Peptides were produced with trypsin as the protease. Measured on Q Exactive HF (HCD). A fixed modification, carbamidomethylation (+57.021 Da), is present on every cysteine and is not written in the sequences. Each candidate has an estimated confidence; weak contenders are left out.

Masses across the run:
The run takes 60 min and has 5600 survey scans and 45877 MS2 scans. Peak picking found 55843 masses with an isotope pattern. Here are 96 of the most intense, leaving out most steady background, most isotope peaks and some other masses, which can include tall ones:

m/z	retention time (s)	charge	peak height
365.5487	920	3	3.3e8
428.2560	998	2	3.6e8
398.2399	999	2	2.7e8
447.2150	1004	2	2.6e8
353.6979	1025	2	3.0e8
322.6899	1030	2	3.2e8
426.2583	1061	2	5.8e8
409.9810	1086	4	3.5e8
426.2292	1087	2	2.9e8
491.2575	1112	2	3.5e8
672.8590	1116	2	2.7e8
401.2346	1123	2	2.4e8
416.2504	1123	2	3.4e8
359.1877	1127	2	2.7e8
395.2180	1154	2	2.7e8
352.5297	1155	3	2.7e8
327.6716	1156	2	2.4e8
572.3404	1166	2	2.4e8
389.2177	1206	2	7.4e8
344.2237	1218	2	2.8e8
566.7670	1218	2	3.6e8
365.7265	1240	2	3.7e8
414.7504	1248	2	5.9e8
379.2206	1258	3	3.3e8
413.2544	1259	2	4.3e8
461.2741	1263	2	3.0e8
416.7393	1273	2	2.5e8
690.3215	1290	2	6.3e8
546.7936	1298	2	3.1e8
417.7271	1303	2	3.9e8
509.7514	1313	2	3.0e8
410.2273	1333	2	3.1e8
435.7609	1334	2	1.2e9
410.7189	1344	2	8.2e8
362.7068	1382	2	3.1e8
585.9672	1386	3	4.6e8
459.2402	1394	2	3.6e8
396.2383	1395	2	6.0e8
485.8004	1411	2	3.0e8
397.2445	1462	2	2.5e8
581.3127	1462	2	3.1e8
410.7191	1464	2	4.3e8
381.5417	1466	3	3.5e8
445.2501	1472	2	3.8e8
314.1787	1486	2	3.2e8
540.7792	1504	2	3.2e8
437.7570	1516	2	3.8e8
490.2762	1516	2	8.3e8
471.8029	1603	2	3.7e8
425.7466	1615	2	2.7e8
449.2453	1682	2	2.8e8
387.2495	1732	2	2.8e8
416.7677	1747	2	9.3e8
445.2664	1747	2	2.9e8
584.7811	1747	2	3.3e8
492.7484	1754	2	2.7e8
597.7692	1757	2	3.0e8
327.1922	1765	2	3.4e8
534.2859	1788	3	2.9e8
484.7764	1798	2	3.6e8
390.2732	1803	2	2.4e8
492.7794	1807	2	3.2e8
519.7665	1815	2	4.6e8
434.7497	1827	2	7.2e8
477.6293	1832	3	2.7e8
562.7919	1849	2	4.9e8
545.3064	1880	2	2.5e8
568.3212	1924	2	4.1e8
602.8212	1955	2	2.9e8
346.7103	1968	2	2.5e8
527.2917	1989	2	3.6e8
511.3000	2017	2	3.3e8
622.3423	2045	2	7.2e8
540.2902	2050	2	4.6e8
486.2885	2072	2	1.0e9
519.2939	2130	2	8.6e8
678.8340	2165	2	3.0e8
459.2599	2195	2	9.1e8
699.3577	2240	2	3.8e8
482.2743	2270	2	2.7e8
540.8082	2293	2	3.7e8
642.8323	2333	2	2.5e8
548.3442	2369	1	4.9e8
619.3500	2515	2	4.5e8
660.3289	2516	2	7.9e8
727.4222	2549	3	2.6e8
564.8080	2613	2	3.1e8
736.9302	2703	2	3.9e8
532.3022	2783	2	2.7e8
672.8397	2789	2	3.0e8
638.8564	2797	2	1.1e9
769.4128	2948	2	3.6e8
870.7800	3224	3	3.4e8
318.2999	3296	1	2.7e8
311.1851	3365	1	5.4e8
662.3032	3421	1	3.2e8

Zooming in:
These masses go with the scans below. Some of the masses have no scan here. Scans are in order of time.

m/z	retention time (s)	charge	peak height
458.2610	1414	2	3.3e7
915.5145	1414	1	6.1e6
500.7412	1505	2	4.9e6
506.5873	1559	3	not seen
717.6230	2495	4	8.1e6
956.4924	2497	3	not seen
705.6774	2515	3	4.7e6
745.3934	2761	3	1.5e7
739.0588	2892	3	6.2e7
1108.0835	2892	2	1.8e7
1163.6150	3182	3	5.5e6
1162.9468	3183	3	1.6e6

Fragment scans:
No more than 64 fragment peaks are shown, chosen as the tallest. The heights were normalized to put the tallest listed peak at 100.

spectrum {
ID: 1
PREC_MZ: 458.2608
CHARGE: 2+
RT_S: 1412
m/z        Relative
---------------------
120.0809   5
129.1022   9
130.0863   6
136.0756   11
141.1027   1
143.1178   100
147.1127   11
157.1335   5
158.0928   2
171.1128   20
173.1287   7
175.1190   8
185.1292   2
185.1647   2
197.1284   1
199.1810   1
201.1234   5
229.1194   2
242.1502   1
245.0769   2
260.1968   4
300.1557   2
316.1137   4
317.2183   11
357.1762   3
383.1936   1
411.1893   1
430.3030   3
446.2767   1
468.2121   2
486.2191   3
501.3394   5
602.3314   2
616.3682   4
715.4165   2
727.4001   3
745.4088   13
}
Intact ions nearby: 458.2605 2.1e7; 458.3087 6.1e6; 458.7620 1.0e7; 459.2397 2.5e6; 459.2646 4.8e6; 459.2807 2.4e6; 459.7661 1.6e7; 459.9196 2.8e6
Assignments: 147.11 y1, 260.20 y2, 317.22 y3, 430.30 y4, 501.34 y5, 616.37 y6, 745.41 y7, 171.11 b2, 300.16 b3, 486.22 b5, 129.10 y1-H2O, 130.09 y1-NH3, 727.40 y7-H2O, 468.21 b5-H2O, 143.12 a2, 157.13 internal-AL-CO, 185.13 internal-AL, 201.12 internal-VE-CO, 229.12 internal-VE, 242.15 internal-ALG, 245.08 internal-ED, 316.11 internal-EDA, 357.18 internal-DALG
Putative peptide: AVEDALGIK
Estimated probability: 99%

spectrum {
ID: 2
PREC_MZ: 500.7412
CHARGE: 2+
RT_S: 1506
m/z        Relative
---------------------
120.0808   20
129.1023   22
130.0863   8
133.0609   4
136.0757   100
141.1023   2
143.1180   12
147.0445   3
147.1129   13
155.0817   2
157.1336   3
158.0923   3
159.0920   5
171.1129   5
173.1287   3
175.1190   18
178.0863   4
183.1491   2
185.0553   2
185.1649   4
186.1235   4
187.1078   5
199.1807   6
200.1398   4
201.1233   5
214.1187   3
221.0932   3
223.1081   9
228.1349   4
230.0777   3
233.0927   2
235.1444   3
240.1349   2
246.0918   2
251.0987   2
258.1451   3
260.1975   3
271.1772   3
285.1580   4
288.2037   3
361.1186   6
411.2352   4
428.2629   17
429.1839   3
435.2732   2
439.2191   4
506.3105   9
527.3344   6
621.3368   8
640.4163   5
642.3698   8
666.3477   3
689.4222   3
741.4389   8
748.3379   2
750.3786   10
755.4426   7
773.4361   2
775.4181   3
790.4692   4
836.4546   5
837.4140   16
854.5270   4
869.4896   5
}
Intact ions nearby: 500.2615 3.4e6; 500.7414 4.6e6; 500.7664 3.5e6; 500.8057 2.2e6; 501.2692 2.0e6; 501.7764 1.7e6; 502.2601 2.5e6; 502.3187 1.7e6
Assignments: 175.12 y1, 288.20 y2, 435.27 y3, 506.31 y4, 621.34 y5, 750.38 y6, 837.41 y7, 158.09 y1-NH3, 271.18 y2-NH3, 233.09 b2-H2O, 223.11 a2, 120.08 F immonium, 136.08 Y immonium
Putative peptide: YSEDAFLR
Estimated probability: 99%

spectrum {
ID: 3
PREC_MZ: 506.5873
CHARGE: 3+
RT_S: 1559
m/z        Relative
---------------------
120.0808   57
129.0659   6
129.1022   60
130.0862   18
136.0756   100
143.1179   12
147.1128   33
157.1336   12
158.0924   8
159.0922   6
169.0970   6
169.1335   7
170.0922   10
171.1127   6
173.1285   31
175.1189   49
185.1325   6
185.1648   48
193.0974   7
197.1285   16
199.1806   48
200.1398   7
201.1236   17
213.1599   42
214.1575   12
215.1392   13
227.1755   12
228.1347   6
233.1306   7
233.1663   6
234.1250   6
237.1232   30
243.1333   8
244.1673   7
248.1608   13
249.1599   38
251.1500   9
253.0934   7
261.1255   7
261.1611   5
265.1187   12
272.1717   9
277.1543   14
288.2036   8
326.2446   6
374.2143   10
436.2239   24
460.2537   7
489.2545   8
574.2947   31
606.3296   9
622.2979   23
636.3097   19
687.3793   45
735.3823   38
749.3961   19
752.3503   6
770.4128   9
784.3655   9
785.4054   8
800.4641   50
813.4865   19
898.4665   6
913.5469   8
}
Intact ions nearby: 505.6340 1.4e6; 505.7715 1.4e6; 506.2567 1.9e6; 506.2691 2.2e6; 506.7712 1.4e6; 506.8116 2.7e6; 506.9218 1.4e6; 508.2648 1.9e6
Assignments: 147.11 y1, 248.16 y2, 436.22 y4, 606.33 y6, 129.10 y1-H2O, 130.09 y1-NH3
Putative peptide: NMLHVTDTGIGMTK
Estimated probability: 90%

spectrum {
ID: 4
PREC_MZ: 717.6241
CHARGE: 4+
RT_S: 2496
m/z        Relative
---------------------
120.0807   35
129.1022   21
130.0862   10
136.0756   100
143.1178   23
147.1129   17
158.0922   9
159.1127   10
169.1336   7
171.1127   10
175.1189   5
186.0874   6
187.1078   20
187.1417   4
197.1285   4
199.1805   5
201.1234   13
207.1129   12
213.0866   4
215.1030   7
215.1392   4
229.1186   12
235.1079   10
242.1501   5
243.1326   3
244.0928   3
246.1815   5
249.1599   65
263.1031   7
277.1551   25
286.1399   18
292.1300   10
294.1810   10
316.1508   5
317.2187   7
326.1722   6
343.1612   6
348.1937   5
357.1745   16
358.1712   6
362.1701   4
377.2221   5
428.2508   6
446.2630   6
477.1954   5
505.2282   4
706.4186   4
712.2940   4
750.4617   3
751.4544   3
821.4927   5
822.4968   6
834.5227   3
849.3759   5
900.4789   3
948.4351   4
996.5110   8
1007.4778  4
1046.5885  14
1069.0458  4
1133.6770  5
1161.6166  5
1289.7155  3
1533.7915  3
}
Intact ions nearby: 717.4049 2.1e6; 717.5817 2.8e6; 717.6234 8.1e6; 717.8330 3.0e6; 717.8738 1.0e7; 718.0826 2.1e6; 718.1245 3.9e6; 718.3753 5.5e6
Assignments: 147.11 y1, 246.18 y2, 317.22 y3, 159.11 y3(2+), 446.26 y4, 706.42 y6, 1046.59 y9, 1161.62 y10, 1289.72 y11, 277.16 b2, 348.19 b3, 129.10 y1-H2O, 130.09 y1-NH3, 428.25 y4-H2O, 249.16 a2, 143.12 internal-GI-CO, 171.11 internal-GI, 187.11 internal-DV-CO, 201.12 internal-ID-CO, 207.11 internal-YA-CO, 213.09 internal-DP, 215.10 internal-DV, 215.14 internal-IE-CO, 229.12 internal-ID, 235.11 internal-YA, 242.15 internal-AGI, 243.13 internal-IE, 244.09 internal-NE, 263.10 internal-FD, 286.14 internal-GID, 292.13 internal-YAG, 343.16 internal-EVN, 357.17 internal-AGID, 362.17 internal-DVF, 477.20 internal-DVFD, 505.23 internal-FDIE, 120.08 F immonium, 136.08 Y immonium
Putative peptide: IYAGIDVFDIEVNEKDPDKFIEAVK
Estimated probability: 90%

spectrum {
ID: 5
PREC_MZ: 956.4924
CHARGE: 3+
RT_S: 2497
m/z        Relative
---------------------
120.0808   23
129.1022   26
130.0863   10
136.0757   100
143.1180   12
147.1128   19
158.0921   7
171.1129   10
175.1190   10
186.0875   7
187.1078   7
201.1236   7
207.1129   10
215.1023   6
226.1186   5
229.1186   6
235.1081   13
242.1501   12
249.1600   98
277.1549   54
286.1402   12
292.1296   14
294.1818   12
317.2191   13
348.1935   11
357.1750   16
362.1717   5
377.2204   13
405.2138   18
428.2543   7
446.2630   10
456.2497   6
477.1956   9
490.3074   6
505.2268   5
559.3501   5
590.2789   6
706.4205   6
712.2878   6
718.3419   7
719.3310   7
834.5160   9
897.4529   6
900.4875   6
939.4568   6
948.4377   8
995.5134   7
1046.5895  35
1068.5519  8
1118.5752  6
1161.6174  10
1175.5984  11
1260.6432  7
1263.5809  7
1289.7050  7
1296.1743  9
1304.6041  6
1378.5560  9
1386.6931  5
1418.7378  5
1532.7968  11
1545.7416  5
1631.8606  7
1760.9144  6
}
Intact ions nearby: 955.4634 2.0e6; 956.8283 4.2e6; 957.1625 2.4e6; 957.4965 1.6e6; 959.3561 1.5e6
The same neutral mass as scan 4, in a different charge state and at about the same time. Shared peaks include scan 4's b3, y1, y3, y4, y6, y9, y10 and y11.
Assignments: 147.11 y1, 317.22 y3, 446.26 y4, 559.35 y5, 706.42 y6, 834.52 y7, 1046.59 y9, 1161.62 y10, 1289.71 y11, 1418.74 y12, 1532.80 y13, 1631.86 y14, 1760.91 y15, 1068.55 y18(2+), 1175.60 y20(2+), 1260.64 y22(2+), 1296.17 y23(2+), 277.15 b2, 348.19 b3, 405.21 b4, 129.10 y1-H2O, 130.09 y1-NH3, 428.25 y4-H2O, 249.16 a2, 377.22 a4, 143.12 internal-GI-CO, 171.11 internal-GI, 187.11 internal-DV-CO, 201.12 internal-ID-CO, 207.11 internal-YA-CO, 215.10 internal-DV, 229.12 internal-ID, 235.11 internal-YA, 242.15 internal-AGI, 286.14 internal-GID, 292.13 internal-YAG, 357.18 internal-AGID, 362.17 internal-DVF, 456.25 internal-IEVN, 477.20 internal-DVFD, 505.23 internal-FDIE, 120.08 F immonium, 136.08 Y immonium
Putative peptide: IYAGIDVFDIEVNEKDPDKFIEAVK
Estimated probability: 99%

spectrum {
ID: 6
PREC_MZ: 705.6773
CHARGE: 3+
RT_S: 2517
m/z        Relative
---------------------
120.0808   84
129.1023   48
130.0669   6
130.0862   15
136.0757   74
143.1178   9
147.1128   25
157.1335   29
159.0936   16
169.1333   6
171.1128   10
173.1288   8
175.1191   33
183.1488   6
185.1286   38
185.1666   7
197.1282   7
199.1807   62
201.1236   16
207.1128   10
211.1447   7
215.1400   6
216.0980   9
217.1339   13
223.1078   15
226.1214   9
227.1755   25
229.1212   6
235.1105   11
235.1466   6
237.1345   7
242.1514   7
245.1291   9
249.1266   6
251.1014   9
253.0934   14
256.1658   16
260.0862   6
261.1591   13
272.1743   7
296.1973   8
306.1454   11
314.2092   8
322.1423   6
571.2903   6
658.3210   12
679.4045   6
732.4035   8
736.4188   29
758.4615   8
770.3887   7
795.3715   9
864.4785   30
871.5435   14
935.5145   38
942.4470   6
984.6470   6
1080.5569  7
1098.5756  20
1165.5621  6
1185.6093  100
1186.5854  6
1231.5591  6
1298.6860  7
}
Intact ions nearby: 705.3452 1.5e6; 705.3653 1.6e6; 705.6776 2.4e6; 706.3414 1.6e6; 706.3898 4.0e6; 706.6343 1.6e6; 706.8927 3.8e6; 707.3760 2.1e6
Assignments: 147.11 y1, 261.16 y2, 571.29 y4, 658.32 y5, 795.37 y6, 942.45 y7, 1231.56 y10, 185.13 b2, 256.17 b3, 770.39 b7, 129.10 y1-H2O, 130.09 y1-NH3, 157.13 a2, 306.15 internal-AAY, 120.08 F immonium, 136.08 Y immonium
Putative peptide: IAAYVHDLASMFHSFYNK with an M+1 precursor
Estimated probability: 99%

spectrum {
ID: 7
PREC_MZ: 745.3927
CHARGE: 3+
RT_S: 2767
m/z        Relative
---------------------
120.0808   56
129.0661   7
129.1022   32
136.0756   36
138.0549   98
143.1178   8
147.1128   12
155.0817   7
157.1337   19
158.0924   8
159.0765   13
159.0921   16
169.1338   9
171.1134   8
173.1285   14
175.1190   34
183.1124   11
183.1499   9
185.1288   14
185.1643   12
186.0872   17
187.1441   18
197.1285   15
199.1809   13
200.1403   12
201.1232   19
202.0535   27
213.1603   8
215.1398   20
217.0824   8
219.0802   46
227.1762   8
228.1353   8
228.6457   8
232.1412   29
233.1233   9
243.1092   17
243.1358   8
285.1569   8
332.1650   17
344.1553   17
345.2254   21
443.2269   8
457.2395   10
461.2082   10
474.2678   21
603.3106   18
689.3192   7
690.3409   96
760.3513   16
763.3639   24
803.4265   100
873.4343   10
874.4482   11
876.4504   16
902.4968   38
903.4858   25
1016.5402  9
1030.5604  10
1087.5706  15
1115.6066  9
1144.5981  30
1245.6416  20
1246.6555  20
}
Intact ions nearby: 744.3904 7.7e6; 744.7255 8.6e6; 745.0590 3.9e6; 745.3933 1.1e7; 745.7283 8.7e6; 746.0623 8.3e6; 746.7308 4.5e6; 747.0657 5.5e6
Assignments: 175.12 y1, 232.14 y2, 345.23 y3, 474.27 y4, 603.31 y5, 690.34 y6, 803.43 y7, 902.50 y8, 1030.56 y9, 1245.64 y12, 219.08 b2, 332.17 b3, 461.21 b4, 689.32 b6, 760.35 b7, 873.43 b8, 1087.57 b10, 1144.60 b11, 158.09 y1-NH3, 457.24 y4-NH3, 155.08 b2-CH4SO, 143.12 internal-LG-CO, 157.13 internal-IA-CO, 159.08 internal-TG, 171.11 internal-LG, 173.13 internal-IS-CO, 183.11 internal-IS-H2O, 185.13 internal-IA, 185.16 internal-VI-CO, 186.09 internal-GQ, 187.14 internal-LT-CO, 197.13 internal-LT-H2O, 199.18 internal-IL-CO, 200.14 internal-QV-CO, 201.12 internal-IS, 213.16 internal-VI, 215.14 internal-LT, 217.08 internal-SE, 227.18 internal-IL, 228.14 internal-QV, 243.11 internal-GGQ, 243.14 internal-LE, 285.16 internal-GQV, 344.16 internal-TGGQ, 1246.66 y12 13C
Putative peptide: AM[+15.9949]LEDIAILTGGQVISEELGR with an M+3 precursor
Estimated probability: 99%

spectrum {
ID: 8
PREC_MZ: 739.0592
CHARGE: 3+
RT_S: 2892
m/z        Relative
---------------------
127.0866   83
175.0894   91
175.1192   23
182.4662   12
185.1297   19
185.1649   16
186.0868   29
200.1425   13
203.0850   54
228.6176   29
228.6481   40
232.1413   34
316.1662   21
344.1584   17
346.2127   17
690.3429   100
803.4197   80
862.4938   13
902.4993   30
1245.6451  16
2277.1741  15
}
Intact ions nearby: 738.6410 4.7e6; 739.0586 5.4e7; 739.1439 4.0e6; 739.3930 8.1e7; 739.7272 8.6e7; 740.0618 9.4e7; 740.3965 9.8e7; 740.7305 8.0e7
Assignments: 175.12 y1, 232.14 y2, 690.34 y6, 803.42 y7, 902.50 y8, 1245.65 y12, 203.09 b2, 316.17 b3, 175.09 a2, 185.13 internal-IA, 186.09 internal-GQ, 344.16 internal-TGGQ
Putative peptide: AMLEDIAILTGGQVISEELGR
Estimated probability: 90%

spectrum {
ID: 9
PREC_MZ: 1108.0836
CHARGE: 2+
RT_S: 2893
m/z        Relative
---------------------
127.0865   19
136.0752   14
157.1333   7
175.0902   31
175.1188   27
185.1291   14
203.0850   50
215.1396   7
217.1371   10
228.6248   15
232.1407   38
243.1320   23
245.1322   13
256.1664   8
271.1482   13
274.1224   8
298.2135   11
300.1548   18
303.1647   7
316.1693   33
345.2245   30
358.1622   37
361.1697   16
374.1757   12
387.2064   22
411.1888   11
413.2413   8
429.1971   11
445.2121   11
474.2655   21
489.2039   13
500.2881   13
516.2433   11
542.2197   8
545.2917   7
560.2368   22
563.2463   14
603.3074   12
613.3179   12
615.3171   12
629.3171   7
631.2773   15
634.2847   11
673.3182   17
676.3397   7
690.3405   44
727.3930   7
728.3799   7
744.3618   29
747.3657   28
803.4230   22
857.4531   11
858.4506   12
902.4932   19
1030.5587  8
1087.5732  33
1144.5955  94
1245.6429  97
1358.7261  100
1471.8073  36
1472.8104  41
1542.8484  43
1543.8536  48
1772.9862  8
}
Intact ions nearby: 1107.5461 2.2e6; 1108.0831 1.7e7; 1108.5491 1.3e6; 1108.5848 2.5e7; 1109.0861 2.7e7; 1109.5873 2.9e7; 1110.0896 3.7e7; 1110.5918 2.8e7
Same neutral mass as scan 8, in a different charge state and at about the same time. Shared peaks include scan 8's b2, b3, y1, y2, y6, y7, y8 and y12.
Assignments: 175.12 y1, 232.14 y2, 345.22 y3, 474.27 y4, 603.31 y5, 690.34 y6, 803.42 y7, 902.49 y8, 1030.56 y9, 1087.57 y10, 1144.60 y11, 1245.64 y12, 1358.73 y13, 1471.81 y14, 1542.85 y15, 203.09 b2, 316.17 b3, 445.21 b4, 560.24 b5, 673.32 b6, 744.36 b7, 857.45 b8, 175.09 a2, 157.13 internal-IA-CO, 185.13 internal-IA, 215.14 internal-LT, 217.14 internal-ML-CO, 243.13 internal-LE, 245.13 internal-ML, 298.21 internal-IAI, 300.15 internal-DIA, 358.16 internal-LED, 374.18 internal-MLE, 413.24 internal-DIAI, 429.20 internal-EDIA, 489.20 internal-MLED, 858.45 b8 13C, 1472.81 y14 13C, 1543.85 y15 13C
Putative peptide: AMLEDIAILTGGQVISEELGR
Estimated probability: 99%

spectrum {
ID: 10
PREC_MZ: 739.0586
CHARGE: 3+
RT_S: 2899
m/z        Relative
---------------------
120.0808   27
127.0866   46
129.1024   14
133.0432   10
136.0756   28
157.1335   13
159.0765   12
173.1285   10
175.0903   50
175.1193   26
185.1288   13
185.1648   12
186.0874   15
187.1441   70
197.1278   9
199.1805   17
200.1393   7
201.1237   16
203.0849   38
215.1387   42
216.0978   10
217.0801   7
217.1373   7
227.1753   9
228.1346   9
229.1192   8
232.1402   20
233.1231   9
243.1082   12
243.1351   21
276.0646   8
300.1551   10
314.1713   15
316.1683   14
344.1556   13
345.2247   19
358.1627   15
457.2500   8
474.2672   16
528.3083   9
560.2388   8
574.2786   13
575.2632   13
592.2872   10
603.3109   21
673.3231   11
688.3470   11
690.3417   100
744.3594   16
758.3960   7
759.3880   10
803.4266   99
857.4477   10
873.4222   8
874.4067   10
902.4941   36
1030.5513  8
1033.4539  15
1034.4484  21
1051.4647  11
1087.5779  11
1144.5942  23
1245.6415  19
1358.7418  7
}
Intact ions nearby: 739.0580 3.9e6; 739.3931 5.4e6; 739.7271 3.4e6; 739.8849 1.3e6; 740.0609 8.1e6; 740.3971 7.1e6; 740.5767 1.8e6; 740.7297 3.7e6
Same neutral mass as scan 9, in a different charge state and at about the same time. Shared peaks include scan 9's y5, y6, y7, y8, y9, y10, y11 and y12.
Assignments: 175.12 y1, 232.14 y2, 345.22 y3, 474.27 y4, 603.31 y5, 690.34 y6, 803.43 y7, 902.49 y8, 1030.55 y9, 1087.58 y10, 1144.59 y11, 1245.64 y12, 203.08 b2, 316.17 b3, 560.24 b5, 673.32 b6, 744.36 b7, 857.45 b8, 175.09 a2, 157.13 internal-IA-CO, 159.08 internal-TG, 173.13 internal-IS-CO, 185.13 internal-IA, 186.09 internal-GQ, 187.14 internal-LT-CO, 197.13 internal-LT-H2O, 199.18 internal-IL-CO, 200.14 internal-QV-CO, 201.12 internal-IS, 215.14 internal-LT, 216.10 internal-TGG, 217.08 internal-SE, 227.18 internal-IL, 228.13 internal-QV, 229.12 internal-DI, 243.11 internal-GGQ, 243.14 internal-LE, 300.16 internal-DIA, 344.16 internal-TGGQ, 358.16 internal-LED
Putative peptide: AMLEDIAILTGGQVISEELGR
Estimated probability: 99%

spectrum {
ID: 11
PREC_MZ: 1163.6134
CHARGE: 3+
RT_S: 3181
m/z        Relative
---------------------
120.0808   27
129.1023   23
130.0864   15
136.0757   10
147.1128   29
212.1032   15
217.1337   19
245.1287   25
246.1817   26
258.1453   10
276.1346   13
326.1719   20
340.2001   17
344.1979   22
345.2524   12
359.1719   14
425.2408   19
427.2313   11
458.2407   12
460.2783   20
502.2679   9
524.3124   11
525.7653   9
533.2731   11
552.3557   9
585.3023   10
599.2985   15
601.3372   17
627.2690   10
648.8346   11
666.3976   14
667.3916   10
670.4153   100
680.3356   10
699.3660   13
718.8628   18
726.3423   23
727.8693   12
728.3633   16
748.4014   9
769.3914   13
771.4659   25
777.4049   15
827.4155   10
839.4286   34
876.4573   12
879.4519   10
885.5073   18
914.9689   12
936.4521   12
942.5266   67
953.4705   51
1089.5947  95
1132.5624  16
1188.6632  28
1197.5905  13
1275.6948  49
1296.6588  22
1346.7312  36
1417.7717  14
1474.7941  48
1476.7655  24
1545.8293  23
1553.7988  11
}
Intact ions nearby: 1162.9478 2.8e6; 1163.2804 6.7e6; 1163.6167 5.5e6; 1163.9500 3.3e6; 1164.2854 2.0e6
Assignments: 147.11 y1, 246.18 y2, 345.25 y3, 460.28 y4, 670.42 y6, 771.47 y7, 885.51 y8, 942.53 y9, 1089.59 y10, 1188.66 y11, 1275.69 y12, 1346.73 y13, 1417.77 y14, 1474.79 y15, 1545.83 y16, 627.27 b6, 726.34 b7, 839.43 b8, 953.47 b9, 525.77 b10(2+), 1197.59 b11, 599.30 b11(2+), 1296.66 b12, 648.83 b12(2+), 727.87 b14(2+), 1553.80 b15, 777.40 b15(2+), 879.45 b17(2+), 914.97 b18(2+), 129.10 y1-H2O, 130.09 y1-NH3, 936.45 b9-NH3, 718.86 b14-H2O(2+), 212.10 internal-PN, 217.13 internal-PF-CO, 245.13 internal-PF, 258.15 internal-VTG, 276.13 internal-FGA, 326.17 internal-PLD, 340.20 internal-PNK, 344.20 internal-PFV, 359.17 internal-NPF, 425.24 internal-PLDV, 458.24 internal-NPFV, 502.27 internal-PFVTG, 524.31 internal-PLDVV, 552.36 internal-PNKVI, 601.34 internal-PFVTGV, 666.40 internal-PNKVIN, 120.08 F immonium
Putative peptide: GDDPNKVINPFVTGVFGALAGAASVFGNTPLDVVK with an M+2 precursor
Estimated probability: 99%

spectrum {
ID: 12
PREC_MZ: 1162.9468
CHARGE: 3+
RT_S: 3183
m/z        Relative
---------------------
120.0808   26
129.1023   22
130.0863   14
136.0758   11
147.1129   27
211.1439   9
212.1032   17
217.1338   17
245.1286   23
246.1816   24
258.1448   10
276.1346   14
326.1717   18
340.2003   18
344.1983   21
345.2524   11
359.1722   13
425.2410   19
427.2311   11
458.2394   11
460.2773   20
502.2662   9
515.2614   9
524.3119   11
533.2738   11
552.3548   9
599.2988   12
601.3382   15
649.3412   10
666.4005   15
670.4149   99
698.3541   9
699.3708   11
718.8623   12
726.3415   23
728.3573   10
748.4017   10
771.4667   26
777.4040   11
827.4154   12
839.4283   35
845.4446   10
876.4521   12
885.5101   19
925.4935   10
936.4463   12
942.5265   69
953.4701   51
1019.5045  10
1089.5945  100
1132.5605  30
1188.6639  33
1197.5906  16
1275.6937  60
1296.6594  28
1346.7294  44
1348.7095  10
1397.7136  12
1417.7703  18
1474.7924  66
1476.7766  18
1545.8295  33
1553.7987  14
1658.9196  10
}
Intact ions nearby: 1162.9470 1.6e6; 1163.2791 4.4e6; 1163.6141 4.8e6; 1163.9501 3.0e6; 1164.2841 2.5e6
Assignments: 147.11 y1, 246.18 y2, 345.25 y3, 460.28 y4, 670.41 y6, 771.47 y7, 885.51 y8, 942.53 y9, 1089.59 y10, 1188.66 y11, 1275.69 y12, 1346.73 y13, 1417.77 y14, 1474.79 y15, 1545.83 y16, 1658.92 y17, 726.34 b7, 839.43 b8, 953.47 b9, 1197.59 b11, 599.30 b11(2+), 1296.66 b12, 1397.71 b13, 1553.80 b15, 777.40 b15(2+), 129.10 y1-H2O, 130.09 y1-NH3, 925.49 y9-NH3, 936.45 b9-NH3, 718.86 b14-H2O(2+), 211.14 internal-PL, 212.10 internal-PN, 217.13 internal-PF-CO, 245.13 internal-PF, 258.14 internal-VTG, 276.13 internal-FGA, 326.17 internal-PLD, 340.20 internal-PNK, 344.20 internal-PFV, 359.17 internal-NPF, 425.24 internal-PLDV, 458.24 internal-NPFV, 502.27 internal-PFVTG, 524.31 internal-PLDVV, 552.35 internal-PNKVI, 601.34 internal-PFVTGV, 120.08 F immonium
Putative peptide: GDDPNKVINPFVTGVFGALAGAASVFGNTPLDVVK
Estimated probability: 99%

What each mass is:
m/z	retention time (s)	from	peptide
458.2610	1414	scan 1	AVEDALGIK
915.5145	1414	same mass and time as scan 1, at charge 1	AVEDALGIK
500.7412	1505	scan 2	YSEDAFLR
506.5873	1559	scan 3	NMLHVTDTGIGMTK
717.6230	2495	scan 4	IYAGIDVFDIEVNEKDPDKFIEAVK
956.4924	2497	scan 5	IYAGIDVFDIEVNEKDPDKFIEAVK
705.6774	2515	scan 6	IAAYVHDLASMFHSFYNK with an M+1 precursor
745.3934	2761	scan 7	AM[+15.9949]LEDIAILTGGQVISEELGR with an M+3 precursor
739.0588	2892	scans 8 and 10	AMLEDIAILTGGQVISEELGR
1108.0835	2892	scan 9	AMLEDIAILTGGQVISEELGR
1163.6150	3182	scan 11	GDDPNKVINPFVTGVFGALAGAASVFGNTPLDVVK with an M+2 precursor
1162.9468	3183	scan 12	GDDPNKVINPFVTGVFGALAGAASVFGNTPLDVVK